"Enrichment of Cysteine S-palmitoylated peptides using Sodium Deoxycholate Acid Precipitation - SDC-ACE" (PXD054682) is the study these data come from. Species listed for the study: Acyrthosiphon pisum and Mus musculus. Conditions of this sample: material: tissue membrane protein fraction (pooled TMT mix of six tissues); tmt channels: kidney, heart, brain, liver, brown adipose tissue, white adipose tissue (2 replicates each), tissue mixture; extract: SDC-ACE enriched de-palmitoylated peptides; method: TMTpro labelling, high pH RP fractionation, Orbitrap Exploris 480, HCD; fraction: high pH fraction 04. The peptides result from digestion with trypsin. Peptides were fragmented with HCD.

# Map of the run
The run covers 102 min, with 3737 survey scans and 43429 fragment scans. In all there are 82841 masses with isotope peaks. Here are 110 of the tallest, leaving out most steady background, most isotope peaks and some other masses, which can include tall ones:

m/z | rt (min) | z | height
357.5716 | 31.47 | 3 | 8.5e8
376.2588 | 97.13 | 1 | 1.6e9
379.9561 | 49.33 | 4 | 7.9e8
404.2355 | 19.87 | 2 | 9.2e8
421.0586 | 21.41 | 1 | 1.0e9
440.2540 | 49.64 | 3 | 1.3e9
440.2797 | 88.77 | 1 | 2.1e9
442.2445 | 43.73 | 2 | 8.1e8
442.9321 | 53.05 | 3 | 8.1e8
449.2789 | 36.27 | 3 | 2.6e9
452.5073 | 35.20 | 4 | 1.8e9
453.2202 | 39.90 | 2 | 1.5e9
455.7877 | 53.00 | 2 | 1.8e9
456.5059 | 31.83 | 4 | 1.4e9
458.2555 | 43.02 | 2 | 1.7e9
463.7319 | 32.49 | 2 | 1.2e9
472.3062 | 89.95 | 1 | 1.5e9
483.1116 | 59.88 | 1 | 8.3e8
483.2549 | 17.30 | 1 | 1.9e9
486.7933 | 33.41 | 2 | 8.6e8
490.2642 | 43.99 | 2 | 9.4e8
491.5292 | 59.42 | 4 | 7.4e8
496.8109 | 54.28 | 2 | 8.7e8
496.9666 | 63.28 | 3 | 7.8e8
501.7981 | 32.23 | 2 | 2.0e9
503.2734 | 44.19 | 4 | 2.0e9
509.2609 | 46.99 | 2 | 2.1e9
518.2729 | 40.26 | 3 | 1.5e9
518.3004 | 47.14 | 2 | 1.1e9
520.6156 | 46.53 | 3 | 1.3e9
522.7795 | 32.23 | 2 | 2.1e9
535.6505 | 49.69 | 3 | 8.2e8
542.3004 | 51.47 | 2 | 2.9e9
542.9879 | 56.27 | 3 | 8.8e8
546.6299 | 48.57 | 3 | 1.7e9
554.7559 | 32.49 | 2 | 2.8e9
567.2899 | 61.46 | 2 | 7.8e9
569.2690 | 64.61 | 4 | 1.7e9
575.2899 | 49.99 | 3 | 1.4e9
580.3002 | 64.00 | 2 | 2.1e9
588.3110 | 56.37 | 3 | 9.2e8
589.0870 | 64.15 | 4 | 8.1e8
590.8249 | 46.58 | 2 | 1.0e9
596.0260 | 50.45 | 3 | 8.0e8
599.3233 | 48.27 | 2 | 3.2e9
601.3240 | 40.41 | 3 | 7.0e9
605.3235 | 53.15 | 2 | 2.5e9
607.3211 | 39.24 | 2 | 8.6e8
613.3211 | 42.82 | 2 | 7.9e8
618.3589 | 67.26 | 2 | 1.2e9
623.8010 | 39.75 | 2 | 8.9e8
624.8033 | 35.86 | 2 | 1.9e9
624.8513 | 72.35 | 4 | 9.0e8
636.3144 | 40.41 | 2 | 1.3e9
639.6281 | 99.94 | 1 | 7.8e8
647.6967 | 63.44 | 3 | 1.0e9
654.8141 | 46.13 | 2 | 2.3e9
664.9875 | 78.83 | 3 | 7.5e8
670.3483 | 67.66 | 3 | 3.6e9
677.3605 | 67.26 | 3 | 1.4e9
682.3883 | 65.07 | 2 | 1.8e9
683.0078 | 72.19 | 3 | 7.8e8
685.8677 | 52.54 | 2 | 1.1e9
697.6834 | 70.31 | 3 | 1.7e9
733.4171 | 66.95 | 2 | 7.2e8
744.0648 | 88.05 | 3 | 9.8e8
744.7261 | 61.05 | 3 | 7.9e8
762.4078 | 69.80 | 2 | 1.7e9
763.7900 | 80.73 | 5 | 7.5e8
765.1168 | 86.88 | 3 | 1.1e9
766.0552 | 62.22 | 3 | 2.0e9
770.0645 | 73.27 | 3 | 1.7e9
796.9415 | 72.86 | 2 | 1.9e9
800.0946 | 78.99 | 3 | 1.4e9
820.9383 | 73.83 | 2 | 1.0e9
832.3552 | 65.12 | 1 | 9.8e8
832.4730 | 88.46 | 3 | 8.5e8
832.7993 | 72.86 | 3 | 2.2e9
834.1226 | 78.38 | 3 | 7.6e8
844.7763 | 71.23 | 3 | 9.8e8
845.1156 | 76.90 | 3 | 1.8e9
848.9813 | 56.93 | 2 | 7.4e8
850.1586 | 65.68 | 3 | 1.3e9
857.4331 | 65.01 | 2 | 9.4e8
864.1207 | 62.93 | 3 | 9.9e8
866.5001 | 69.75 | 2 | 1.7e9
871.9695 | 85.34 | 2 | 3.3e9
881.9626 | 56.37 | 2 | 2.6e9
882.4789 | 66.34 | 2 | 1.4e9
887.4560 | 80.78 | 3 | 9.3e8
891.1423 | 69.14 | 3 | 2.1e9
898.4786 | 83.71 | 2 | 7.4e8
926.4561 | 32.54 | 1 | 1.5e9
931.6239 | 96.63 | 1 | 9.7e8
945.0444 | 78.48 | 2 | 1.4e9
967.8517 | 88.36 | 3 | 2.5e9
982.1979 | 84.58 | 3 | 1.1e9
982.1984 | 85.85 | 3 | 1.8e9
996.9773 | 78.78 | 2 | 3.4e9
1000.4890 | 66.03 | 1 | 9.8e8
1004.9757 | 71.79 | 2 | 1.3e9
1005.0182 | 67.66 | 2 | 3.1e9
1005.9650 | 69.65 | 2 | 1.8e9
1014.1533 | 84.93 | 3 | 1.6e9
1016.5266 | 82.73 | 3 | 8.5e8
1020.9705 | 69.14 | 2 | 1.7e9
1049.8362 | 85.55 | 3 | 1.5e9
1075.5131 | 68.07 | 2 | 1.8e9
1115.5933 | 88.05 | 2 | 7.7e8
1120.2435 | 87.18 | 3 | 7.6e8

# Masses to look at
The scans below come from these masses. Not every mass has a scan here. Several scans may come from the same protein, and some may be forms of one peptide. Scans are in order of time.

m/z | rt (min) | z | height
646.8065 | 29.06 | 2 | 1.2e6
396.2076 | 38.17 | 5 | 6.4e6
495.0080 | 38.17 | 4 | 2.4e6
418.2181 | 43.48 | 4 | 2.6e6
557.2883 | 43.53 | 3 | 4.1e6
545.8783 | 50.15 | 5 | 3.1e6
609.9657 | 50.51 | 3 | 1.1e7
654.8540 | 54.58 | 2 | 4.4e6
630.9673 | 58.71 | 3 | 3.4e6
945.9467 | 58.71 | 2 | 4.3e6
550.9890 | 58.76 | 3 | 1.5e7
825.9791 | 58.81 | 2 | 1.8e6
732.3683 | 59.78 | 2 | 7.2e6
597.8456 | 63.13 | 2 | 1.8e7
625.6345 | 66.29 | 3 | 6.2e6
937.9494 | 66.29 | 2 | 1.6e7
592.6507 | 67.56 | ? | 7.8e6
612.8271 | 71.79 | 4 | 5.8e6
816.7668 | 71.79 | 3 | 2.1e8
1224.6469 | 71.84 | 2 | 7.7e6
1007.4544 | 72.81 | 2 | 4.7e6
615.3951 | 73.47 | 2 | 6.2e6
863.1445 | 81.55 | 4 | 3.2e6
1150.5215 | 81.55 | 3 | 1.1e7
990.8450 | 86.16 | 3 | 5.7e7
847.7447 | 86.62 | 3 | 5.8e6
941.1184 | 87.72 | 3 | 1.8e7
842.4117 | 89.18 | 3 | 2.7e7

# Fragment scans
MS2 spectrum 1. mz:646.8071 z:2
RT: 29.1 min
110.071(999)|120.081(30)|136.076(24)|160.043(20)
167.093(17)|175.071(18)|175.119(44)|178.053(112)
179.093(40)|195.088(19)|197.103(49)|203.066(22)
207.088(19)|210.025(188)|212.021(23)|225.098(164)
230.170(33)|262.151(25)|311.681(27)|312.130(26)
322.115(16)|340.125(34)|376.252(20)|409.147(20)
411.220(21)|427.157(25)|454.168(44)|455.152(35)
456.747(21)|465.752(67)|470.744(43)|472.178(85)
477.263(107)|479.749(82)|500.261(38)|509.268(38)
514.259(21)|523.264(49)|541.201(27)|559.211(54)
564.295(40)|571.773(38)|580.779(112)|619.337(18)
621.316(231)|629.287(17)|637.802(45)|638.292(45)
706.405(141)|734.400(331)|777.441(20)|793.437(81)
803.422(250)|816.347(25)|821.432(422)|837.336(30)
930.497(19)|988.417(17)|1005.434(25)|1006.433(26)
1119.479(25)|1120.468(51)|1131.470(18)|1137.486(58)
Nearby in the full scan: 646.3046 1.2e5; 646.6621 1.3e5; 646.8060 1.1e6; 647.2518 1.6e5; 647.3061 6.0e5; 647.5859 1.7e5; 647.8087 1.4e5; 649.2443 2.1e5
Ions assigned: 472.178 (y4); 559.211 (y5); 816.347 (y8); 477.263 (b2); 564.295 (b3); 621.316 (b4); 734.400 (b5); 821.432 (b6); 479.749 (b7(2+)); 523.264 (b8(2+)); 580.779 (b9(2+)); 454.168 (y4-18); 455.152 (y4-17); 541.201 (y5-18); 803.422 (b6-18); 470.744 (b7-18(2+)); 514.259 (b8-18(2+)); 571.773 (b9-18(2+)); 706.405 (a5); 793.437 (a6); 637.802 (precursor-18(2+)); 638.292 (precursor-17(2+)); 175.071 (int DS-28); 197.103 (int SH-28); 203.066 (int DS); 207.088 (int SH-18); 225.098 (int SH); 312.130 (int SHS); 322.115 (int HSD-18); 340.125 (int HSD); 427.157 (int SHSD); 110.071 (H immonium)
Interpretation: [TMTpro]-GDSGLSHSDN (0.99)
Protein: Cytochrome P450 4B1 (Cyp4b1, Q64462)

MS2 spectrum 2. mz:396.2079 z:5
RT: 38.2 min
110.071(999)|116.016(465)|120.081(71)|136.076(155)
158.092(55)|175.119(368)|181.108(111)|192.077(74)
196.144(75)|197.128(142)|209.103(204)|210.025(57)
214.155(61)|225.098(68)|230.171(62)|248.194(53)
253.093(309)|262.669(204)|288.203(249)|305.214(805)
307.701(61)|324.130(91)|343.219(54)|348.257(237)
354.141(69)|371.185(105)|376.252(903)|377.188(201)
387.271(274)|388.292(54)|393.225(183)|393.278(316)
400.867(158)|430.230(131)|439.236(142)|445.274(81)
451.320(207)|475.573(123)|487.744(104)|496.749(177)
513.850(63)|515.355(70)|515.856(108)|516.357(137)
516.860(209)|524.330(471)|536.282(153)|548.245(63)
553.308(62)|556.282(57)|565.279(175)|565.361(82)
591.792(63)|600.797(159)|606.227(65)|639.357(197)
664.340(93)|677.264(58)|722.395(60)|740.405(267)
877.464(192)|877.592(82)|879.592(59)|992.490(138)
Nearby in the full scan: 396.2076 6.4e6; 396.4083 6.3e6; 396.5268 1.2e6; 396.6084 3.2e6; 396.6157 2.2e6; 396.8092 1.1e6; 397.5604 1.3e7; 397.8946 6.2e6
Ions assigned: 175.119 (y1); 288.203 (y2); 387.271 (y3); 524.330 (y4); 262.669 (y4(2+)); 639.357 (y5); 740.405 (y6); 877.464 (y7); 439.236 (y7(2+)); 992.490 (y8); 496.749 (y8(2+)); 565.279 (y9(2+)); 377.188 (y9(3+)); 600.797 (y10(2+)); 400.867 (y10(3+)); 376.252 (b1); 536.282 (b2); 664.340 (b3); 158.092 (y1-17); 722.395 (y6-18); 430.230 (y7-18(2+)); 487.744 (y8-18(2+)); 591.792 (y10-18(2+)); 348.257 (a1); 181.108 (int AH-28); 209.103 (int AH); 225.098 (int HD-28); 253.093 (int HD); 324.130 (int AHD); 354.141 (int DHT); 110.071 (H immonium); 305.214 (tag ion)
Interpretation: [TMTpro]-AC[Carbamidomethyl]QIAHDHTDHVIR (0.99)
Protein: Cytochrome P450 4B1 (Cyp4b1, Q64462)

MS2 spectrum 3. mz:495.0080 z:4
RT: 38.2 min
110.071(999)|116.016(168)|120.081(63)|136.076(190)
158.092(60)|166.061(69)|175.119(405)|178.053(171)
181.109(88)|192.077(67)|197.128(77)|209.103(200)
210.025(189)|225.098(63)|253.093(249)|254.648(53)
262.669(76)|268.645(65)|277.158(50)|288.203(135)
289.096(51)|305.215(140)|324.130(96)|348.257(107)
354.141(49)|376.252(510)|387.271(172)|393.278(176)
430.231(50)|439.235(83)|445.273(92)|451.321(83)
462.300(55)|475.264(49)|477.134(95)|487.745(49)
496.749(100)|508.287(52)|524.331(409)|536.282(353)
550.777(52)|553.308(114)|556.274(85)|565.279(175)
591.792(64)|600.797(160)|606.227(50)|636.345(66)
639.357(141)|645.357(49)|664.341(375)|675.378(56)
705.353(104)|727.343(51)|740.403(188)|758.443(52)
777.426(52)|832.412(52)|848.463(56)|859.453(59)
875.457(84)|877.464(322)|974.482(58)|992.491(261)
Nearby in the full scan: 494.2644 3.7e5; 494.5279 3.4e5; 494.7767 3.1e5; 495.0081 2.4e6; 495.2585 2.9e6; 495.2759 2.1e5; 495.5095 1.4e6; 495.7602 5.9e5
Same neutral mass as scan 2, in a different charge state and at about the same time. Shared peaks include that scan's y5, y6, y7, y7(2+), y8, y8(2+), y9(2+) and y10(2+).
Ions assigned: 175.119 (y1); 288.203 (y2); 387.271 (y3); 524.331 (y4); 262.669 (y4(2+)); 639.357 (y5); 740.403 (y6); 877.464 (y7); 439.235 (y7(2+)); 992.491 (y8); 496.749 (y8(2+)); 565.279 (y9(2+)); 600.797 (y10(2+)); 376.252 (b1); 536.282 (b2); 664.341 (b3); 777.426 (b4); 848.463 (b5); 550.777 (b7(2+)); 727.343 (b10(2+)); 158.092 (y1-17); 859.453 (y7-18); 430.231 (y7-18(2+)); 974.482 (y8-18); 487.745 (y8-18(2+)); 556.274 (y9-18(2+)); 591.792 (y10-18(2+)); 348.257 (a1); 508.287 (a2); 636.345 (a3); 181.109 (int AH-28); 209.103 (int AH); 225.098 (int HD-28); 253.093 (int HD); 289.096 (int C[Carbamidomethyl]Q); 324.130 (int AHD); 354.141 (int DHT); 110.071 (H immonium); 305.215 (tag ion)
Interpretation: [TMTpro]-AC[Carbamidomethyl]QIAHDHTDHVIR (0.99)
Protein: Cytochrome P450 4B1 (Cyp4b1, Q64462)

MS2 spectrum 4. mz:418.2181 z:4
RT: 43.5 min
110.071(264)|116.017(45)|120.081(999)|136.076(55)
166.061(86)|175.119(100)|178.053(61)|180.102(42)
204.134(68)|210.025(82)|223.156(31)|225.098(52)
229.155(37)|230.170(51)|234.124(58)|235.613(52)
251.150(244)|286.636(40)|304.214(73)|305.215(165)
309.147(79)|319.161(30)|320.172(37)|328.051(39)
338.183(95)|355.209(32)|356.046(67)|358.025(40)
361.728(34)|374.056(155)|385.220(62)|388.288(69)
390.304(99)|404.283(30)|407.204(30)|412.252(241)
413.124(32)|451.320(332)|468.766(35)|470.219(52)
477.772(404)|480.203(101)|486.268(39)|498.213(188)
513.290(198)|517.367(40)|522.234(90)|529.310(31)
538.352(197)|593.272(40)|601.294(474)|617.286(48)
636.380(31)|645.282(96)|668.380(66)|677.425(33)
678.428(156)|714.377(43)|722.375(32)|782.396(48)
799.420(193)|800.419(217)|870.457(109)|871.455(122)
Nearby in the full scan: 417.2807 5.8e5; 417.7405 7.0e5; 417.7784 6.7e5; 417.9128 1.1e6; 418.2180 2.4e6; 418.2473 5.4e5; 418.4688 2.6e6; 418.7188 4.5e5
Ions assigned: 451.320 (y1); 304.214 (y2(2+)); 361.728 (y3(2+)); 412.252 (y4(2+)); 477.772 (y5(2+)); 513.290 (y6(2+)); 251.150 (b2); 338.183 (b3); 498.213 (b4); 645.282 (b5); 468.766 (y5-18(2+)); 320.172 (b3-18); 480.203 (b4-18); 223.156 (a2); 470.219 (a4); 617.286 (a5); 225.098 (int HS); 110.071 (H immonium); 120.081 (F immonium); 305.215 (tag ion)
Interpretation: IHSC[Carbamidomethyl]FAMTDRK[TMTpro] (0.99)
Protein: Acyl-Coenzyme A dehydrogenase family, member 12 (Acad12, D3Z7X0)

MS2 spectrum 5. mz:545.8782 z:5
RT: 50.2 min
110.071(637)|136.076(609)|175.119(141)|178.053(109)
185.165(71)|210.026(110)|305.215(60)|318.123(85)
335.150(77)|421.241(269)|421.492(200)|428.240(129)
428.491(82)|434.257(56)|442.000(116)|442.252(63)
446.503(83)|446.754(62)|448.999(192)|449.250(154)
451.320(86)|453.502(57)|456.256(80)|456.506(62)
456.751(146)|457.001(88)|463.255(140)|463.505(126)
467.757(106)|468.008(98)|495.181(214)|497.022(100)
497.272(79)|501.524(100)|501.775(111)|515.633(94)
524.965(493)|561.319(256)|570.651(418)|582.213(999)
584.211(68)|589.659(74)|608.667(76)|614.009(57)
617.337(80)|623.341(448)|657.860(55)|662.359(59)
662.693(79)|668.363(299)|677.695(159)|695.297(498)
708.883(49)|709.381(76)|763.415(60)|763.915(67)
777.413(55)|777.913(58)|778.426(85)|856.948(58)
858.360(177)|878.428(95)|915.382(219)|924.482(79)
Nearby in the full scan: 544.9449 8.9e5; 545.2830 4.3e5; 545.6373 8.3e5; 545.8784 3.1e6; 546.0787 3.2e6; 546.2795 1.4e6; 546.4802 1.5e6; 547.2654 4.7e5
Ions assigned: 175.119 (y1); 335.150 (y2); 495.181 (y3); 582.213 (y4); 695.297 (y5); 858.360 (y6); 915.382 (y7); 434.257 (b1); 524.965 (b12(3+)); 570.651 (b13(3+)); 623.341 (b15(3+)); 677.695 (b16(3+)); 318.123 (y2-17); 657.860 (b9-17(2+)); 778.426 (b12-17(2+)); 110.071 (H immonium); 136.076 (Y immonium); 305.215 (tag ion)
Interpretation: [TMTpro]-EGNVRVSRELAGHTGYLSC[Carbamidomethyl]C[Carbamidomethyl]R (0.99)
Protein: Guanine nucleotide-binding protein G(I)/G(S)/G(T) subunit beta-1 (Gnb1, P62874)

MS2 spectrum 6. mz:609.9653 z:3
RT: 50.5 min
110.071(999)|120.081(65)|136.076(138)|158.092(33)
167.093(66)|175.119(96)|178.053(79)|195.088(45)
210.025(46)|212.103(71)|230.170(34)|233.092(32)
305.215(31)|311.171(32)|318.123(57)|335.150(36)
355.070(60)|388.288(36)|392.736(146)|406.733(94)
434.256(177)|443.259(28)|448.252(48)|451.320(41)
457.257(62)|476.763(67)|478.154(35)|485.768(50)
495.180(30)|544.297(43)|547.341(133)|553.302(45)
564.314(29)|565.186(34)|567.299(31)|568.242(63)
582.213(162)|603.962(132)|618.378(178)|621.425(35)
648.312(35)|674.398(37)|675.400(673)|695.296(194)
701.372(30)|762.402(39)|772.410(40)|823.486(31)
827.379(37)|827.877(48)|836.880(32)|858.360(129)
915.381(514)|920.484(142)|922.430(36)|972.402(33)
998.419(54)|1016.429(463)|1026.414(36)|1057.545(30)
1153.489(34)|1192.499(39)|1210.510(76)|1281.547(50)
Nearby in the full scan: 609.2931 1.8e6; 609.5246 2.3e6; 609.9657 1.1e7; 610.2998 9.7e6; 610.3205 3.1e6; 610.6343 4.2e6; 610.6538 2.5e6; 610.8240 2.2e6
Against scan 5, the neutral mass is about 897.48 Da lighter. Recurring here: that scan's b1, y1, y2, y3, y4, y5, y6 and y7.
Ions assigned: 175.119 (y1); 335.150 (y2); 495.180 (y3); 582.213 (y4); 695.296 (y5); 858.360 (y6); 915.381 (y7); 1016.429 (y8); 1153.489 (y9); 1210.510 (y10); 1281.547 (y11); 434.256 (b1); 547.341 (b2); 618.378 (b3); 675.400 (b4); 406.733 (b5(2+)); 457.257 (b6(2+)); 485.768 (b7(2+)); 567.299 (b8(2+)); 158.092 (y1-17); 318.123 (y2-17); 478.154 (y3-17); 565.186 (y4-17); 998.419 (y8-18); 568.242 (y9-18(2+)); 1192.499 (y10-18); 448.252 (b6-18(2+)); 476.763 (b7-18(2+)); 603.962 (precursor-18(3+)); 167.093 (int GH-28); 195.088 (int GH); 110.071 (H immonium); 136.076 (Y immonium); 305.215 (tag ion)
Interpretation: [TMTpro]-ELAGHTGYLSC[Carbamidomethyl]C[Carbamidomethyl]R (0.99)
Protein: Guanine nucleotide-binding protein G(I)/G(S)/G(T) subunit beta-1 (Gnb1, P62874)
Another precursor seems to contribute: [TMTpro]-VC[Carbamidomethyl]HAHPTLSEAFR/3 at m/z 610.32, with 564.314 (b2); 701.372 (b3); 772.410 (b4); 920.484 (y8); 1057.545 (y9)

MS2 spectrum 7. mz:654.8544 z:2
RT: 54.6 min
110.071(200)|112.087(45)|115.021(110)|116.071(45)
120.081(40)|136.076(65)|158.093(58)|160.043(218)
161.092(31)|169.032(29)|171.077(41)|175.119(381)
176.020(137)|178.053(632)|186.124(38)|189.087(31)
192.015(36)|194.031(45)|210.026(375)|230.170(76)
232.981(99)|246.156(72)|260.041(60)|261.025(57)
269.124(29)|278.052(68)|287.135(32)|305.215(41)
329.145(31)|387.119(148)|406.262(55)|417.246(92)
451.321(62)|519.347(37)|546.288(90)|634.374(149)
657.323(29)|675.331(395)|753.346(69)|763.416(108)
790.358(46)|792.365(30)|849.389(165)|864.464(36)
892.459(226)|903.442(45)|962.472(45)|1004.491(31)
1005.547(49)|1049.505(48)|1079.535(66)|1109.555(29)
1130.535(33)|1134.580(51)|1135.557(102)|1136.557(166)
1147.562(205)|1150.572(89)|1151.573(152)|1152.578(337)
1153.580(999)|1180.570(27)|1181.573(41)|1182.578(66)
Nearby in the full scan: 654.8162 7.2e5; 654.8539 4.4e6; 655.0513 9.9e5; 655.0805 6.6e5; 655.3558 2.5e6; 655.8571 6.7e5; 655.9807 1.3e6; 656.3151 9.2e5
Ions assigned: 175.119 (y1); 417.246 (y3); 546.288 (y4); 675.331 (y5); 790.358 (y6); 903.442 (y7); 406.262 (b1); 519.347 (b2); 634.374 (b3); 763.416 (b4); 892.459 (b5); 1005.547 (b6); 1134.580 (b7); 158.093 (y1-17); 287.135 (y2-17); 657.323 (y5-18); 864.464 (a5); 112.087 (R-17 immonium); 305.215 (tag ion)
Interpretation: [TMTpro]-TIDEELER (0.99)
Protein: Thioredoxin-related transmembrane protein 2 (Tmx2, Q9D710)

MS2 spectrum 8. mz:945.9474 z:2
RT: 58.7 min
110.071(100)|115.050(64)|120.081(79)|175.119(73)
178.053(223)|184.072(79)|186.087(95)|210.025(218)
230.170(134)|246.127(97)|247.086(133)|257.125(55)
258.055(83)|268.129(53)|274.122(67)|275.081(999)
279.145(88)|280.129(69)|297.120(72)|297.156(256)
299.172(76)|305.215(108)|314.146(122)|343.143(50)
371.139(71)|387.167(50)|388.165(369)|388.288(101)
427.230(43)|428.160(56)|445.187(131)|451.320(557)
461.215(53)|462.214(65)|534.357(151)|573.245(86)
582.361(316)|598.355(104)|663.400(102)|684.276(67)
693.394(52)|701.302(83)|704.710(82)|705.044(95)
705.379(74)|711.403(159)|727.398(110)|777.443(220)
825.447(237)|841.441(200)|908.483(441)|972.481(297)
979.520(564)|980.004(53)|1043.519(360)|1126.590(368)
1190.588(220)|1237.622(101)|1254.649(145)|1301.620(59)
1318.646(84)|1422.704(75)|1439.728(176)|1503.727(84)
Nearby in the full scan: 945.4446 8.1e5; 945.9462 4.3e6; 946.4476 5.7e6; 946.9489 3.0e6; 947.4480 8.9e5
Ions assigned: 451.320 (y1); 582.361 (y2); 711.403 (y3); 825.447 (y4); 972.481 (y5); 1043.519 (y6); 1190.588 (y7); 1318.646 (y8); 1503.727 (y10); 275.081 (b2); 388.165 (b3); 445.187 (b4); 573.245 (b5); 701.302 (b6); 693.394 (y3-18); 908.483 (y5-64); 979.520 (y6-64); 1126.590 (y7-64); 1254.649 (y8-64); 1301.620 (y8-17); 1439.728 (y10-64); 258.055 (b2-17); 371.139 (b3-17); 428.160 (b4-17); 684.276 (b6-17); 247.086 (a2); 186.087 (int GQ); 246.127 (int C[Carbamidomethyl]I-28); 257.125 (int QQ); 274.122 (int C[Carbamidomethyl]I); 299.172 (int IGQ); 314.146 (int GQQ); 427.230 (int IGQQ); 461.215 (int GQQF); 120.081 (F immonium); 305.215 (tag ion)
Interpretation: NC[Carbamidomethyl]IGQQFAM[Oxidation]NEMK[TMTpro] (0.95)
Protein: Cytochrome P450 4B1 (Cyp4b1, Q64462)

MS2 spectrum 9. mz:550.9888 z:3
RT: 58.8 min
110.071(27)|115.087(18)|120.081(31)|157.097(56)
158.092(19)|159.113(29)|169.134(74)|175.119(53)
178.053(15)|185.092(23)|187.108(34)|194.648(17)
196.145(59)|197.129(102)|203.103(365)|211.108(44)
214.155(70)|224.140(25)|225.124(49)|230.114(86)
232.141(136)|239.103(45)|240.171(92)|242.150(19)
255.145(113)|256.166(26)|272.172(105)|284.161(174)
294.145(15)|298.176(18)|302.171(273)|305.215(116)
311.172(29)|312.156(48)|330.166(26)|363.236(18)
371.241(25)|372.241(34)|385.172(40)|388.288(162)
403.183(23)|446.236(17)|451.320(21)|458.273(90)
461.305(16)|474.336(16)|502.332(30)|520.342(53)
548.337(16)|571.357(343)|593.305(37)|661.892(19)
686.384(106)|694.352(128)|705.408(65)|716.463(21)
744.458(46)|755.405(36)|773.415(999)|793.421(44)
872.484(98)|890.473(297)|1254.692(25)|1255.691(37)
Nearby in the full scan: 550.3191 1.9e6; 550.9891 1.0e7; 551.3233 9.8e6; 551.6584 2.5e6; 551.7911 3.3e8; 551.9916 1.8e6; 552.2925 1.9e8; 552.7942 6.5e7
Ions assigned: 175.119 (y1); 232.141 (y2); 446.236 (y4); 593.305 (y5); 694.352 (y6); 793.421 (y7); 890.473 (y8); 661.892 (y9(2+)); 705.408 (y10(2+)); 242.150 (b2); 158.092 (y1-17); 224.140 (b2-18); 225.124 (b2-17); 311.172 (b3-18); 312.156 (b3-17); 744.458 (b4-17); 372.241 (b4-18(2+)); 214.155 (a2); 298.176 (int PVT); 716.463 (int SK[TMTpro]PV); 120.081 (F immonium); 305.215 (tag ion)
Interpretation: QLSK[TMTpro]PVTFVDGR (0.99)
Protein: Cytochrome P450 4B1 (Cyp4b1, Q64462)

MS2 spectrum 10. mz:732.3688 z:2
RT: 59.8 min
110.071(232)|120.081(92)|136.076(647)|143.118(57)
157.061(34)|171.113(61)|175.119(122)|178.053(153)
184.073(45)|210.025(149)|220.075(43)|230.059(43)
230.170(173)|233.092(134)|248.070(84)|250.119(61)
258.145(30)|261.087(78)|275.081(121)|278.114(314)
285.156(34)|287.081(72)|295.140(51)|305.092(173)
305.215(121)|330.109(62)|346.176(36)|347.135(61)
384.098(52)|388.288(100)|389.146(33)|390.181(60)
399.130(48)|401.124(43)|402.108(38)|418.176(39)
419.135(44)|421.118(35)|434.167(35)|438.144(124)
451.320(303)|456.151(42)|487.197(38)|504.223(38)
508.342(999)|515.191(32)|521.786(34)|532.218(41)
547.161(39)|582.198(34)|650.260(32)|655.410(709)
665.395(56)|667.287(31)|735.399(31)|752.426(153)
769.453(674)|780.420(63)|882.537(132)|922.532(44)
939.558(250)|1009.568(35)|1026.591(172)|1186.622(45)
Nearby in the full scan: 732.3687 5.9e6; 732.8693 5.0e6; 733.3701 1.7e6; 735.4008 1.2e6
Ions assigned: 451.320 (y1); 508.342 (y2); 655.410 (y3); 769.453 (y4); 882.537 (y5); 939.558 (y6); 1026.591 (y7); 1186.622 (y8); 278.114 (b2); 438.144 (b3); 582.198 (b5); 752.426 (y4-17); 922.532 (y6-17); 1009.568 (y7-17); 261.087 (b2-17); 421.118 (b3-17); 250.119 (a2); 143.118 (int GL-28); 171.113 (int GL); 220.075 (int C[Carbamidomethyl]S-28); 230.059 (int C[Carbamidomethyl]S-18); 248.070 (int C[Carbamidomethyl]S); 258.145 (int SGL); 275.081 (int NC[Carbamidomethyl]); 285.156 (int GLN); 287.081 (int C[Carbamidomethyl]SG-18); 305.092 (int C[Carbamidomethyl]SG); 418.176 (int C[Carbamidomethyl]SGL); 419.135 (int NC[Carbamidomethyl]SG); 120.081 (F immonium); 136.076 (Y immonium); 305.215 (tag ion)
Interpretation: YNC[Carbamidomethyl]SGLNFGK[TMTpro] (0.99)
Protein: Thioredoxin-related transmembrane protein 2 (Tmx2, Q9D710)

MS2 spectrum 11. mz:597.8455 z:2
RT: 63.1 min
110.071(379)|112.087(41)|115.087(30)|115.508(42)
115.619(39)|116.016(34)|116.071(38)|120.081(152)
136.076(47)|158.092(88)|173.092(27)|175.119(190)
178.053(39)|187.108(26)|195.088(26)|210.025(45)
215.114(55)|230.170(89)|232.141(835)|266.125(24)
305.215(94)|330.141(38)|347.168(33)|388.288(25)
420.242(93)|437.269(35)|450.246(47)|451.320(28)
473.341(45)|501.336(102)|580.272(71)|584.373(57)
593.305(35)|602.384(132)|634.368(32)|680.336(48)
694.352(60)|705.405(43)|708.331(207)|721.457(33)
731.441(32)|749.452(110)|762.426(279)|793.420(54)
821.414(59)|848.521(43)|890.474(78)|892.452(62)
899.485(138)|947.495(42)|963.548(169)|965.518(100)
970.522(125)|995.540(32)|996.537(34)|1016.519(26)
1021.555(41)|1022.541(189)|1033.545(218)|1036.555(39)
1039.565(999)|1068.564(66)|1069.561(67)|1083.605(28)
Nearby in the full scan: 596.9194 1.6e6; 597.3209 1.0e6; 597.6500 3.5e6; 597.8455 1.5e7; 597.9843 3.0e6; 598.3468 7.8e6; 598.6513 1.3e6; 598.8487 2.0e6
Relative to scan 9, this peptide measures about 456.27 Da lighter. Recurring here: scan 9's y1, y2, y5, y6 and y7.
Ions assigned: 175.119 (y1); 232.141 (y2); 347.168 (y3); 593.305 (y5); 694.352 (y6); 793.420 (y7); 501.336 (b2); 602.384 (b3); 749.452 (b4); 848.521 (b5); 963.548 (b6); 158.092 (y1-17); 215.114 (y2-17); 330.141 (y3-17); 584.373 (b3-18); 731.441 (b4-18); 473.341 (a2); 721.457 (a4); 112.087 (R-17 immonium); 120.081 (F immonium); 305.215 (tag ion)
Interpretation: [TMTpro]-PVTFVDGR (0.99)
Protein: Cytochrome P450 4B1 (Cyp4b1, Q64462)

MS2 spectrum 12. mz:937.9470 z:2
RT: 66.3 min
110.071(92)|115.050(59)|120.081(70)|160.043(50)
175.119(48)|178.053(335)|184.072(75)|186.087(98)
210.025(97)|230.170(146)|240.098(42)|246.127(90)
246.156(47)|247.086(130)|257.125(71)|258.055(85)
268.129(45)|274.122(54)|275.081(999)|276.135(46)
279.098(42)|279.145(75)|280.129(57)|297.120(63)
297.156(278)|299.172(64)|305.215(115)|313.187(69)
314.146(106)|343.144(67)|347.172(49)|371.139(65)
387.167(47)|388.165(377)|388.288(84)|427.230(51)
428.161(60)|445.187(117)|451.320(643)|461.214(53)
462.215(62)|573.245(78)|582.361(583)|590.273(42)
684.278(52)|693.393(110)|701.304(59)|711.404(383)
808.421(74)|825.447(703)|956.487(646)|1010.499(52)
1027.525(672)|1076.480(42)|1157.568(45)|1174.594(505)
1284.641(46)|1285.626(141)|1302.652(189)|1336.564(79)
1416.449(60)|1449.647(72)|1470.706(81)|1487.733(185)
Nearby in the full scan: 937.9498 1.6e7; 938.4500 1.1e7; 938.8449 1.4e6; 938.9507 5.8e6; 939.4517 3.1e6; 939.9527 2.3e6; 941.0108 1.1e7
Compared with scan 8, this peptide measures about 16.00 Da lighter. Shared peaks include that scan's b3, b4, b5, b6, y1, y2, y3 and y4. Moved by the same mass: scan 8's y5 to 956.487, y6 to 1027.525, y7 to 1174.594, y8 to 1302.652, y10 to 1487.733.
Ions assigned: 451.320 (y1); 582.361 (y2); 711.404 (y3); 825.447 (y4); 956.487 (y5); 1027.525 (y6); 1174.594 (y7); 1302.652 (y8); 1487.733 (y10); 275.081 (b2); 388.165 (b3); 445.187 (b4); 573.245 (b5); 701.304 (b6); 693.393 (y3-18); 808.421 (y4-17); 1010.499 (y6-17); 1157.568 (y7-17); 1284.641 (y8-18); 1285.626 (y8-17); 1470.706 (y10-17); 258.055 (b2-17); 371.139 (b3-17); 428.161 (b4-17); 684.278 (b6-17); 247.086 (a2); 186.087 (int GQ); 246.127 (int C[Carbamidomethyl]I-28); 257.125 (int QQ); 274.122 (int C[Carbamidomethyl]I); 276.135 (int QF); 299.172 (int IGQ); 314.146 (int GQQ); 347.172 (int QFA); 427.230 (int IGQQ); 461.214 (int GQQF); 120.081 (F immonium); 305.215 (tag ion)
Interpretation: NC[Carbamidomethyl]IGQQFAMNEMK[TMTpro] (0.99)
Protein: Cytochrome P450 4B1 (Cyp4b1, Q64462)

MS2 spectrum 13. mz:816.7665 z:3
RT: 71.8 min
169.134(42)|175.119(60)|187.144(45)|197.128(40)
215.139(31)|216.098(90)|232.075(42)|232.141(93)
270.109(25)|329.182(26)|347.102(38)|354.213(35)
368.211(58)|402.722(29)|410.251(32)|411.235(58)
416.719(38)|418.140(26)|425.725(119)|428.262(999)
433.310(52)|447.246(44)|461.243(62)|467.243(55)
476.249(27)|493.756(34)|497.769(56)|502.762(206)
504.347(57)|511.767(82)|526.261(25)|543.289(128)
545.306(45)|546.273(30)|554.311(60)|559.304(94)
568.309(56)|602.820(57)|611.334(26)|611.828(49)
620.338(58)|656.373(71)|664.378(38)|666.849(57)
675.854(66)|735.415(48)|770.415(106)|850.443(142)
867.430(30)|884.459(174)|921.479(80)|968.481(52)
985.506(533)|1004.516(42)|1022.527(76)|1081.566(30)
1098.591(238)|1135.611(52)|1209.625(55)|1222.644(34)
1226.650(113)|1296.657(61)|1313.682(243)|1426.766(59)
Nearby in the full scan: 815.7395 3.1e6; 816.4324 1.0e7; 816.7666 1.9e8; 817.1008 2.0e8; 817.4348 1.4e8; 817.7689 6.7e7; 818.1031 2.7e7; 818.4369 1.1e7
Ions assigned: 175.119 (y1); 232.141 (y2); 428.262 (y4); 543.289 (y5); 656.373 (y6); 770.415 (y7); 884.459 (y8); 985.506 (y9); 1098.591 (y10); 1226.650 (y11); 1313.682 (y12); 1426.766 (y13); 504.347 (b2); 664.378 (b3); 735.415 (b4); 368.211 (b4(2+)); 850.443 (b5); 425.725 (b5(2+)); 921.479 (b6); 461.243 (b6(2+)); 1022.527 (b7); 511.767 (b7(2+)); 1135.611 (b8); 568.309 (b8(2+)); 1222.644 (b9); 611.828 (b9(2+)); 675.854 (b10(2+)); 410.251 (y4-18); 411.235 (y4-17); 526.261 (y5-17); 867.430 (y8-17); 968.481 (y9-17); 1081.566 (y10-17); 1209.625 (y11-17); 1296.657 (y12-17); 416.719 (b5-18(2+)); 1004.516 (b7-18); 502.762 (b7-18(2+)); 559.304 (b8-18(2+)); 602.820 (b9-18(2+)); 666.849 (b10-18(2+)); 169.134 (int PV-28); 187.144 (int TL-28); 197.128 (int PV); 215.139 (int TL); 216.098 (int SQ); 232.075 (int AC[Carbamidomethyl]); 329.182 (int LSQ); 347.102 (int C[Carbamidomethyl]AD); 418.140 (int AC[Carbamidomethyl]AD)
Interpretation: K[TMTpro]AC[Carbamidomethyl]ADATLSQITNNIDPVGR (0.65); else [TMTpro]-KAC[Carbamidomethyl]ADATLSQITNNIDPVGR (0.30)
Same sequence; the site is what is uncertain.
Protein: Guanine nucleotide-binding protein G(I)/G(S)/G(T) subunit beta-1 (Gnb1, P62874)

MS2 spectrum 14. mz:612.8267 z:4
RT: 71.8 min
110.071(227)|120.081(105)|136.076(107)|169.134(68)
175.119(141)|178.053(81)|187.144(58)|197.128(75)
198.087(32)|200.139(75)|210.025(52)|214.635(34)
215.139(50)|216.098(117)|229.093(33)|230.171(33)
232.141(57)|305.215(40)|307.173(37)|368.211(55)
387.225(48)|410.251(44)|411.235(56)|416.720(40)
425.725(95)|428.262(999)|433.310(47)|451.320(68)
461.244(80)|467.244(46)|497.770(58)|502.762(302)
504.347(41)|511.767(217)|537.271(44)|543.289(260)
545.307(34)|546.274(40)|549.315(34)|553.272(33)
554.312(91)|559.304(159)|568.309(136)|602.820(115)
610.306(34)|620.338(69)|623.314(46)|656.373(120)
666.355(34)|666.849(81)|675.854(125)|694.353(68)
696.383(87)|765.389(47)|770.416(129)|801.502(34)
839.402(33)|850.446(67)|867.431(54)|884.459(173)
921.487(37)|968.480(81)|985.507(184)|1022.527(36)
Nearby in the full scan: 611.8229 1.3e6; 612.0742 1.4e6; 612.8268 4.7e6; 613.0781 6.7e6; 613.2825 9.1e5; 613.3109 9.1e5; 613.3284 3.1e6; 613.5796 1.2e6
Ions assigned: 175.119 (y1); 232.141 (y2); 428.262 (y4); 214.635 (y4(2+)); 543.289 (y5); 656.373 (y6); 770.416 (y7); 884.459 (y8); 985.507 (y9); 433.310 (b1); 504.347 (b2); 368.211 (b4(2+)); 850.446 (b5); 425.725 (b5(2+)); 921.487 (b6); 461.244 (b6(2+)); 1022.527 (b7); 511.767 (b7(2+)); 568.309 (b8(2+)); 675.854 (b10(2+)); 410.251 (y4-18); 411.235 (y4-17); 867.431 (y8-17); 968.480 (y9-17); 416.720 (b5-18(2+)); 502.762 (b7-18(2+)); 559.304 (b8-18(2+)); 602.820 (b9-18(2+)); 666.849 (b10-18(2+)); 169.134 (int PV-28); 187.144 (int TL-28); 197.128 (int PV); 198.087 (int SQ-18); 215.139 (int TL); 216.098 (int SQ); 229.093 (int NN); 305.215 (tag ion)
Interpretation: [TMTpro]-KAC[Carbamidomethyl]ADATLSQITNNIDPVGR (0.70); else K[TMTpro]AC[Carbamidomethyl]ADATLSQITNNIDPVGR (0.25)
Same sequence; the site is what is uncertain.
Protein: Guanine nucleotide-binding protein G(I)/G(S)/G(T) subunit beta-1 (Gnb1, P62874)

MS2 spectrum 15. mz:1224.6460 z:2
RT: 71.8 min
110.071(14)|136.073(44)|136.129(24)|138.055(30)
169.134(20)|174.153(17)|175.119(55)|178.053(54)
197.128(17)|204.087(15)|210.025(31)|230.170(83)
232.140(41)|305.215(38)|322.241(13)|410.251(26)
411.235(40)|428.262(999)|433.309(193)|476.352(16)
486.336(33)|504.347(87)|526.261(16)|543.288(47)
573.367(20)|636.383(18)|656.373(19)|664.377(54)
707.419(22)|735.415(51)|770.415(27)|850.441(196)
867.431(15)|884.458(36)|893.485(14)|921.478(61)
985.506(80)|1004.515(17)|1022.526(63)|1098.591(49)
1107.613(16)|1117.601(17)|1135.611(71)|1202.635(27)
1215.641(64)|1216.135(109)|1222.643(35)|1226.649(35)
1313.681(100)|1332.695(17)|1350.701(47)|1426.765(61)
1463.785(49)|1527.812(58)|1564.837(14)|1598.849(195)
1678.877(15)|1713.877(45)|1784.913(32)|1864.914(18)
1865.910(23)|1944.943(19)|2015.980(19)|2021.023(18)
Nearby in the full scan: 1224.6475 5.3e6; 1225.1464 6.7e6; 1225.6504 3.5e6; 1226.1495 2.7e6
Ions assigned: 175.119 (y1); 232.140 (y2); 428.262 (y4); 543.288 (y5); 656.373 (y6); 770.415 (y7); 884.458 (y8); 985.506 (y9); 1098.591 (y10); 1226.649 (y11); 1313.681 (y12); 1426.765 (y13); 1527.812 (y14); 1598.849 (y15); 1713.877 (y16); 1784.913 (y17); 1944.943 (y18); 2015.980 (y19); 504.347 (b2); 664.377 (b3); 735.415 (b4); 850.441 (b5); 921.478 (b6); 1022.526 (b7); 1135.611 (b8); 1222.643 (b9); 1350.701 (b10); 1463.785 (b11); 1564.837 (b12); 1678.877 (b13); 2021.023 (b16); 410.251 (y4-18); 411.235 (y4-17); 526.261 (y5-17); 867.431 (y8-17); 486.336 (b2-18); 1004.515 (b7-18); 1117.601 (b8-18); 1332.695 (b10-18); 476.352 (a2); 636.383 (a3); 707.419 (a4); 893.485 (a6); 1107.613 (a8); 1215.641 (precursor-18(2+)); 1216.135 (precursor-17(2+)); 169.134 (int PV-28); 197.128 (int PV); 305.215 (tag ion)
Interpretation: K[TMTpro]AC[Carbamidomethyl]ADATLSQITNNIDPVGR (0.98)
Protein: Guanine nucleotide-binding protein G(I)/G(S)/G(T) subunit beta-1 (Gnb1, P62874)

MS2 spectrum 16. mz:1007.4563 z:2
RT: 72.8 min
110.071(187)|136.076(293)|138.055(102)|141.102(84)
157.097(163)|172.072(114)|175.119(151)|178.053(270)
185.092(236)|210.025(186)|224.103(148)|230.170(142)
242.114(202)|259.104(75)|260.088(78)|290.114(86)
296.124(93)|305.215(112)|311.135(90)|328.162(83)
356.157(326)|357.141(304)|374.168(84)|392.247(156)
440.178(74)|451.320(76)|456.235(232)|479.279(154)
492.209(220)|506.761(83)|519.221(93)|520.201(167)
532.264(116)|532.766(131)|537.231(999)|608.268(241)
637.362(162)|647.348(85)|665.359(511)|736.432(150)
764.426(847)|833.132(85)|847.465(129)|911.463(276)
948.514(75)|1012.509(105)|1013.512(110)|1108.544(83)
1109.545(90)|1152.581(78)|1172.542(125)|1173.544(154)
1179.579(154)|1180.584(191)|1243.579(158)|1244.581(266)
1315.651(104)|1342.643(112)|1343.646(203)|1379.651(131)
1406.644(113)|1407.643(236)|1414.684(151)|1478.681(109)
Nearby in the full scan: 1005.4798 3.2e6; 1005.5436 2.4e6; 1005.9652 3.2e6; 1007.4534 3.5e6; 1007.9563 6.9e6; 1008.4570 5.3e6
Ions assigned: 296.124 (y2); 440.178 (y4); 537.231 (y5); 608.268 (y6); 392.247 (b1); 479.279 (b2); 665.359 (b3); 764.426 (b4); 911.463 (b5); 1012.509 (b6); 1172.542 (b7); 1243.579 (b8); 1406.644 (b9); 519.221 (y5-18); 520.201 (y5-17); 647.348 (b3-18); 847.465 (b5-64); 948.514 (b6-64); 1108.544 (b7-64); 1179.579 (b8-64); 1342.643 (b9-64); 637.362 (a3); 736.432 (a4); 157.097 (int PS-28); 172.072 (int GN); 185.092 (int PS); 224.103 (int PSG-18); 242.114 (int PSG); 259.104 (int SGN); 356.157 (int PSGN); 136.076 (Y immonium); 305.215 (tag ion); 1013.512 (b6 isotope); 1109.545 (b7-64 isotope); 1173.544 (b7 isotope); 1180.584 (b8-64 isotope)
Interpretation: [TMTpro]-SSWVM[Oxidation]TC[Carbamidomethyl]AYAPSGNY (0.99)
Protein: Guanine nucleotide-binding protein G(I)/G(S)/G(T) subunit beta-1 (Gnb1, P62874) (or a close relative)

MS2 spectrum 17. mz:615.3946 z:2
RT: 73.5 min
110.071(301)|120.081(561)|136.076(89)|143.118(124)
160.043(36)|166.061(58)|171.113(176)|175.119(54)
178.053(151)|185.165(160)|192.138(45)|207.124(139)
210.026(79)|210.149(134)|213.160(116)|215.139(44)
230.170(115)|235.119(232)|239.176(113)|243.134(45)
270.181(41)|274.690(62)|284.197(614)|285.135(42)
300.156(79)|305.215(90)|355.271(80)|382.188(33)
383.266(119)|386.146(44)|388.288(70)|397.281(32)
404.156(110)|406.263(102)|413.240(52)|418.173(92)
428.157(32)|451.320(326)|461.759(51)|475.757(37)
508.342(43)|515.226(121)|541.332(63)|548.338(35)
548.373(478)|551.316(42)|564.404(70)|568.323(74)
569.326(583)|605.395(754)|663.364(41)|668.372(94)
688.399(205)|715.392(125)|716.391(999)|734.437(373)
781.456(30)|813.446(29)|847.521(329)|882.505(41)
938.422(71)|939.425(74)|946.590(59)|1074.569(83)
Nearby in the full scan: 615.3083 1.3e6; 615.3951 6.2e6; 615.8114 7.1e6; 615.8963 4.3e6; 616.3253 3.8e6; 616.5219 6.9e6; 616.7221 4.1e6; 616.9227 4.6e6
Ions assigned: 451.320 (y1); 548.373 (y2); 605.395 (y3); 734.437 (y4); 847.521 (y5); 946.590 (y6); 171.113 (b2); 284.197 (b3); 383.266 (b4); 143.118 (a2); 355.271 (a4); 300.156 (int LEG); 305.215 (tag ion)
Interpretation: GLLVLEGPK[TMTpro] (0.99)
Protein: Cytochrome P450 4B1 (Cyp4b1, Q64462)

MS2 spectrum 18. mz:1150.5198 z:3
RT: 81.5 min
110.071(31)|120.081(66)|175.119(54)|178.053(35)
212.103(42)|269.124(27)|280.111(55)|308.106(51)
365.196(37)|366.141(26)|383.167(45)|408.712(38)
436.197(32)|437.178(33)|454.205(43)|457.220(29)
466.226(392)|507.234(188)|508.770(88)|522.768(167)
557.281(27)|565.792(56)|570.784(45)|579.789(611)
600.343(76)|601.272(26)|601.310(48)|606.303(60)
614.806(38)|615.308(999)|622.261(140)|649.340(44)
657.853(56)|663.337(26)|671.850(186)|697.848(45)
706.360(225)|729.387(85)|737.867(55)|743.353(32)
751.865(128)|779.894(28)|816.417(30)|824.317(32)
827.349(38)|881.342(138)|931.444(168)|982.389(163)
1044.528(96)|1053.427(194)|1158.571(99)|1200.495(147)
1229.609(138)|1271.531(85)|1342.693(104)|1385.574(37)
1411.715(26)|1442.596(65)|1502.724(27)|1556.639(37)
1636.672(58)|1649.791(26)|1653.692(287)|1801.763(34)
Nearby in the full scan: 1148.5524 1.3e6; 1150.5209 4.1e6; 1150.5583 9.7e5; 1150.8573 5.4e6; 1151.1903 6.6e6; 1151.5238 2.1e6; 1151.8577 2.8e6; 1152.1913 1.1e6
Ions assigned: 175.119 (y1); 436.197 (y3); 507.234 (y4); 622.261 (y5); 824.317 (y7); 881.342 (y8); 982.389 (y9); 1053.427 (y10); 1200.495 (y11); 1271.531 (y12); 1385.574 (y13); 1442.596 (y14); 1556.639 (y15); 1653.692 (y16); 827.349 (y16(2+)); 600.343 (b3); 729.387 (b4); 365.196 (b4(2+)); 816.417 (b5); 408.712 (b5(2+)); 931.444 (b6); 466.226 (b6(2+)); 1044.528 (b7); 522.768 (b7(2+)); 1158.571 (b8); 579.789 (b8(2+)); 1229.609 (b9); 615.308 (b9(2+)); 1342.693 (b10); 671.850 (b10(2+)); 1502.724 (b11); 751.865 (b11(2+)); 1649.791 (b12); 1636.672 (y16-17); 457.220 (b6-18(2+)); 570.784 (b8-18(2+)); 606.303 (b9-18(2+)); 663.337 (b10-17(2+)); 743.353 (b11-17(2+)); 212.103 (int PN); 269.124 (int PNG); 280.111 (int C[Carbamidomethyl]F-28); 308.106 (int C[Carbamidomethyl]F); 383.167 (int PNGN); 454.205 (int PNGNA); 601.272 (int PNGNAF); 110.071 (H immonium); 120.081 (F immonium)
Interpretation: [TMTpro]-TGHESDINAIC[Carbamidomethyl]FFPNGNAFATGSDDATC[Carbamidomethyl]R (0.99)
Protein: Guanine nucleotide-binding protein G(I)/G(S)/G(T) subunit beta-1 (Gnb1, P62874)

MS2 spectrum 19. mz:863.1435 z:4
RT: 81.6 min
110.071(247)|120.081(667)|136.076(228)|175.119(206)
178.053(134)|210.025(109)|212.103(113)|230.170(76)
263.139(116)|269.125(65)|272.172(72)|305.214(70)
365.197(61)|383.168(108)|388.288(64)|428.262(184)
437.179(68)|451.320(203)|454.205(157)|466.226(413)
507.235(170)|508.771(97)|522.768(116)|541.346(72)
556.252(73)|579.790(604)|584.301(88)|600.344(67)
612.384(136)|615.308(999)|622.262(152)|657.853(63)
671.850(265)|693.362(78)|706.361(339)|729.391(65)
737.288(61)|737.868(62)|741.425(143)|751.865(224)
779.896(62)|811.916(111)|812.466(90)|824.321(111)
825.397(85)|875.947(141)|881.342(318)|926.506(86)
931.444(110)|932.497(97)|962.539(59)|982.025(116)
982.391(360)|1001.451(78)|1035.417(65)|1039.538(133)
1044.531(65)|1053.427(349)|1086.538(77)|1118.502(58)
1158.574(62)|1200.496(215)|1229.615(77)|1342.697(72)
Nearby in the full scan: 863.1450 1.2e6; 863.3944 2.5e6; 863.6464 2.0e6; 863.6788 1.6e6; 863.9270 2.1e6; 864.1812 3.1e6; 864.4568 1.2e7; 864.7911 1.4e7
Same neutral mass as scan 18, at another charge and at about the same time. Shared peaks include that scan's y1, y4, y5, y7, y8, y9, y10 and y11.
Ions assigned: 175.119 (y1); 507.235 (y4); 622.262 (y5); 737.288 (y6); 824.321 (y7); 881.342 (y8); 982.391 (y9); 1053.427 (y10); 1200.496 (y11); 600.344 (b3); 729.391 (b4); 365.197 (b4(2+)); 931.444 (b6); 466.226 (b6(2+)); 1044.531 (b7); 522.768 (b7(2+)); 1158.574 (b8); 579.790 (b8(2+)); 1229.615 (b9); 615.308 (b9(2+)); 1342.697 (b10); 671.850 (b10(2+)); 751.865 (b11(2+)); 825.397 (b12(2+)); 1035.417 (y10-18); 212.103 (int PN); 269.125 (int PNG); 383.168 (int PNGN); 454.205 (int PNGNA); 110.071 (H immonium); 120.081 (F immonium); 305.214 (tag ion)
Interpretation: [TMTpro]-TGHESDINAIC[Carbamidomethyl]FFPNGNAFATGSDDATC[Carbamidomethyl]R (0.99)
Protein: Guanine nucleotide-binding protein G(I)/G(S)/G(T) subunit beta-1 (Gnb1, P62874)

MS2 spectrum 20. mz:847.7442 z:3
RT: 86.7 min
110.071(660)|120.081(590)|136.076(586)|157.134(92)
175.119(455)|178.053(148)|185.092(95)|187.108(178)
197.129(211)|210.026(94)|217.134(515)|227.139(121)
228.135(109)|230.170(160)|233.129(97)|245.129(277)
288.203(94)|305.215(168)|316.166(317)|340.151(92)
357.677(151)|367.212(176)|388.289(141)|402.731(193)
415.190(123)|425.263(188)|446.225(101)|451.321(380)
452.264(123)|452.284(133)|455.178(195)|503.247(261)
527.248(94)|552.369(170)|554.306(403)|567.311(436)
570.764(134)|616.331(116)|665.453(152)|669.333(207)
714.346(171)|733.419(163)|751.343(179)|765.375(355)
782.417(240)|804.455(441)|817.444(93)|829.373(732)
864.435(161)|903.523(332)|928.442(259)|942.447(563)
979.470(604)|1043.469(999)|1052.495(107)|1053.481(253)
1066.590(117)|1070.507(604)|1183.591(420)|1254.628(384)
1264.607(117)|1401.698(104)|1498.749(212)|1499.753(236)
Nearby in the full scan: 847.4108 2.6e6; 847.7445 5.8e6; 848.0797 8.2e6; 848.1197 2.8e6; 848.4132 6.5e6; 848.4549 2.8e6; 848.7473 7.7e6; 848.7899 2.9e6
Ions assigned: 175.119 (y1); 288.203 (y2); 425.263 (y3); 554.306 (y4); 669.333 (y5); 782.417 (y6); 942.447 (y7); 1070.507 (y8); 1183.591 (y9); 1254.628 (y10); 1401.698 (y11); 1498.749 (y12); 452.284 (b1); 567.311 (b2); 714.346 (b3); 829.373 (b4); 928.442 (b5); 1043.469 (b6); 1052.495 (y8-18); 1053.481 (y8-17); 527.248 (y8-17(2+)); 765.375 (b4-64); 979.470 (b6-64); 217.134 (int PF-28); 245.129 (int PF); 316.166 (int PFA); 110.071 (H immonium); 120.081 (F immonium); 305.215 (tag ion); 1499.753 (y12 isotope)
Interpretation: [TMTpro]-FDM[Oxidation]DVDPFAIQC[Carbamidomethyl]LDEHLR (0.99)
Protein: Beta-1,3-galactosyl-O-glycosyl-glycoprotein beta-1,6-N-acetylglucosaminyltransferase (Gcnt1, Q09324)

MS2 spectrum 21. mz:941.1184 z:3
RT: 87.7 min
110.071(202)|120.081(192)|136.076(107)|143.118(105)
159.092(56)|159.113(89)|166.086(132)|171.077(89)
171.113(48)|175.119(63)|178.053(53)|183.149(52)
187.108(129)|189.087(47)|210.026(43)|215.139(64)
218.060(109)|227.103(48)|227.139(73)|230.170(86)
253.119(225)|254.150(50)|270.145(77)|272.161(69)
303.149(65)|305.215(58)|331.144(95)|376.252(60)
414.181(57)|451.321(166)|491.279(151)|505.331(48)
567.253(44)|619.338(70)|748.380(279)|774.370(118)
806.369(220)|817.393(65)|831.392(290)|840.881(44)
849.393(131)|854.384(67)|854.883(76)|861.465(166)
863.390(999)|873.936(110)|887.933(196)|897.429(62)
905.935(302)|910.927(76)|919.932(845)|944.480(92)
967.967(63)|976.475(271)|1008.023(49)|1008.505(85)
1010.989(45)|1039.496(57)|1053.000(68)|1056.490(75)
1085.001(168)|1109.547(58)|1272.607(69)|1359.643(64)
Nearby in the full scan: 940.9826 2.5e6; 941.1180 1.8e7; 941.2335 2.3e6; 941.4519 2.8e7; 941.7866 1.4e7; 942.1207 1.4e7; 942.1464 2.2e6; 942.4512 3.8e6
Ions assigned: 166.086 (y1); 253.119 (y2); 376.252 (b1); 491.279 (b2); 619.338 (b3); 748.380 (b4); 861.465 (b5); 1008.505 (b6); 1109.547 (b7); 1272.607 (b8); 1359.643 (b9); 806.369 (b11(2+)); 863.390 (b12(2+)); 919.932 (b13(2+)); 976.475 (b14(2+)); 1056.490 (b15(2+)); 1085.001 (b16(2+)); 854.384 (b12-18(2+)); 854.883 (b12-17(2+)); 910.927 (b13-18(2+)); 967.967 (b14-17(2+)); 143.118 (int GI-28); 159.113 (int SV-28); 171.077 (int TS-18); 171.113 (int GI); 187.108 (int SV); 189.087 (int TS); 215.139 (int IT); 218.060 (int C[Carbamidomethyl]G); 254.150 (int GIT-18); 272.161 (int GIT); 331.144 (int IC[Carbamidomethyl]G); 110.071 (H immonium); 120.081 (F immonium); 136.076 (Y immonium); 305.215 (tag ion)
Interpretation: [TMTpro]-ADQELM[Oxidation]TYSHDNIIC[Carbamidomethyl]GITSVSF (0.99)
Protein: Guanine nucleotide-binding protein G(I)/G(S)/G(T) subunit beta-1 (Gnb1, P62874)

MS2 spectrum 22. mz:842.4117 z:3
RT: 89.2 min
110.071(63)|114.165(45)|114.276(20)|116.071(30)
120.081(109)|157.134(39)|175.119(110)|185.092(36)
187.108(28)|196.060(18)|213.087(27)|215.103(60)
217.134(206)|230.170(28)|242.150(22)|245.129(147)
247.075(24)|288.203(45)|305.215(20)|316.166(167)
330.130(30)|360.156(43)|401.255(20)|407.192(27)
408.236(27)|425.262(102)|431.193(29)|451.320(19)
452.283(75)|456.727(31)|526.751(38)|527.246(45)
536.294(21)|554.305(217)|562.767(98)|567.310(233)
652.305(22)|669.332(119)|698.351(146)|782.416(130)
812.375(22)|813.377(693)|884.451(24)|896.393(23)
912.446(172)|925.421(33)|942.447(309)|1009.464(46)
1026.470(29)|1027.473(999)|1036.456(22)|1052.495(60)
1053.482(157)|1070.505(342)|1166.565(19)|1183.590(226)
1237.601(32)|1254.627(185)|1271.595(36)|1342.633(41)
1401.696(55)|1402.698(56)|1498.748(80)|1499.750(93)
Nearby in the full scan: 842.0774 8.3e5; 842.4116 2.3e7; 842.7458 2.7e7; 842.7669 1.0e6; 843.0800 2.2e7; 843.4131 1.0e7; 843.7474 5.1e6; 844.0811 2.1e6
Relative to scan 20, the neutral mass is about 16.00 Da lighter. The peaks in common include scan 20's y5, y6, y7, y8, y9, y10, y11 and y12. Moved by the same mass: that scan's b3 to 698.351, b4 to 813.377, b5 to 912.446, b6 to 1027.473.
Ions assigned: 175.119 (y1); 288.203 (y2); 425.262 (y3); 554.305 (y4); 669.332 (y5); 782.416 (y6); 942.447 (y7); 1070.505 (y8); 1183.590 (y9); 1254.627 (y10); 1401.696 (y11); 1498.748 (y12); 452.283 (b1); 567.310 (b2); 698.351 (b3); 813.377 (b4); 912.446 (b5); 1027.473 (b6); 1271.595 (b8); 1342.633 (b9); 408.236 (y3-17); 536.294 (y4-18); 652.305 (y5-17); 925.421 (y7-17); 1052.495 (y8-18); 1053.482 (y8-17); 526.751 (y8-18(2+)); 527.246 (y8-17(2+)); 1166.565 (y9-17); 1237.601 (y10-17); 1009.464 (b6-18); 884.451 (a5); 185.092 (int DP-28); 187.108 (int DV-28); 213.087 (int DP); 215.103 (int DV); 217.134 (int PF-28); 242.150 (int IQ); 245.129 (int PF); 247.075 (int DM); 316.166 (int PFA); 330.130 (int DVD); 360.156 (int DPF); 431.193 (int DPFA); 110.071 (H immonium); 120.081 (F immonium); 305.215 (tag ion); 1402.698 (y11 isotope); 1499.750 (y12 isotope)
Interpretation: [TMTpro]-FDMDVDPFAIQC[Carbamidomethyl]LDEHLR (0.99)
Protein: Beta-1,3-galactosyl-O-glycosyl-glycoprotein beta-1,6-N-acetylglucosaminyltransferase (Gcnt1, Q09324)

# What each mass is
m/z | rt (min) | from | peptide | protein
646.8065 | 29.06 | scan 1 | [TMTpro]-GDSGLSHSDN | Cyp4b1
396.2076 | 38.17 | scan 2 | [TMTpro]-AC[Carbamidomethyl]QIAHDHTDHVIR | Cyp4b1
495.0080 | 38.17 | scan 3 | [TMTpro]-AC[Carbamidomethyl]QIAHDHTDHVIR | Cyp4b1
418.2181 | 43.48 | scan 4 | IHSC[Carbamidomethyl]FAMTDRK[TMTpro] | Acad12
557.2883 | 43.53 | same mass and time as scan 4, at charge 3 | IHSC[Carbamidomethyl]FAMTDRK[TMTpro] | Acad12
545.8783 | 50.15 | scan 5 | [TMTpro]-EGNVRVSRELAGHTGYLSC[Carbamidomethyl]C[Carbamidomethyl]R | Gnb1
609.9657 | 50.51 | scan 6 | [TMTpro]-ELAGHTGYLSC[Carbamidomethyl]C[Carbamidomethyl]R | Gnb1
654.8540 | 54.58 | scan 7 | [TMTpro]-TIDEELER | Tmx2
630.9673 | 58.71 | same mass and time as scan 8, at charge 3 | NC[Carbamidomethyl]IGQQFAM[Oxidation]NEMK[TMTpro] | Cyp4b1
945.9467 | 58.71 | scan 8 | NC[Carbamidomethyl]IGQQFAM[Oxidation]NEMK[TMTpro] | Cyp4b1
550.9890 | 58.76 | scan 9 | QLSK[TMTpro]PVTFVDGR | Cyp4b1
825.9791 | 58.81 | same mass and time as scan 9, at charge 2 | QLSK[TMTpro]PVTFVDGR | Cyp4b1
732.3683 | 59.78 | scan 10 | YNC[Carbamidomethyl]SGLNFGK[TMTpro] | Tmx2
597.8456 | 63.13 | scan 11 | [TMTpro]-PVTFVDGR | Cyp4b1
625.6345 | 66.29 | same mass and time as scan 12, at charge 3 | NC[Carbamidomethyl]IGQQFAMNEMK[TMTpro] | Cyp4b1
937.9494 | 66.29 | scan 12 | NC[Carbamidomethyl]IGQQFAMNEMK[TMTpro] | Cyp4b1
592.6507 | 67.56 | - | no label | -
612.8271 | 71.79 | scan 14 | [TMTpro]-KAC[Carbamidomethyl]ADATLSQITNNIDPVGR (site uncertain) | Gnb1
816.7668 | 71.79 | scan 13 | K[TMTpro]AC[Carbamidomethyl]ADATLSQITNNIDPVGR (site uncertain) | Gnb1
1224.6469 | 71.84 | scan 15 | K[TMTpro]AC[Carbamidomethyl]ADATLSQITNNIDPVGR | Gnb1
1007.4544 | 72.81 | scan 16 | [TMTpro]-SSWVM[Oxidation]TC[Carbamidomethyl]AYAPSGNY | Gnb1 (or a close relative)
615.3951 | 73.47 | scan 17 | GLLVLEGPK[TMTpro] | Cyp4b1
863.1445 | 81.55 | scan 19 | [TMTpro]-TGHESDINAIC[Carbamidomethyl]FFPNGNAFATGSDDATC[Carbamidomethyl]R | Gnb1
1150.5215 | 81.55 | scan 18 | [TMTpro]-TGHESDINAIC[Carbamidomethyl]FFPNGNAFATGSDDATC[Carbamidomethyl]R | Gnb1
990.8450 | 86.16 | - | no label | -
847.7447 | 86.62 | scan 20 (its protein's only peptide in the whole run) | [TMTpro]-FDM[Oxidation]DVDPFAIQC[Carbamidomethyl]LDEHLR | Gcnt1 (rests on one peptide)
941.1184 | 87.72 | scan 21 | [TMTpro]-ADQELM[Oxidation]TYSHDNIIC[Carbamidomethyl]GITSVSF | Gnb1
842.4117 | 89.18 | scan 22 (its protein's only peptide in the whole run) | [TMTpro]-FDMDVDPFAIQC[Carbamidomethyl]LDEHLR | Gcnt1 (rests on one peptide)

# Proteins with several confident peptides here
- Scans 1, 2, 3, 8, 9, 11, 12 and 17: 6 peptides of Cytochrome P450 4B1 (Cyp4b1, Q64462). These scans cover residues 125-133, 200-209, 249-262, 386-397 and 452-464 of its 511 residues.
- Scans 5, 6, 13, 14, 15, 16, 18, 19 and 21: 6 peptides of Guanine nucleotide-binding protein G(I)/G(S)/G(T) subunit beta-1 (Gnb1, P62874). These scans cover residues 23-42, 97-111, 130-150, 223-251 and 257-278 of its 340 residues. 1 of the peptides could also come from a close relative.
- Scans 7 and 10: 2 peptides of Thioredoxin-related transmembrane protein 2 (Tmx2, Q9D710). These scans cover residues 145-152 and 184-193 of its 295 residues.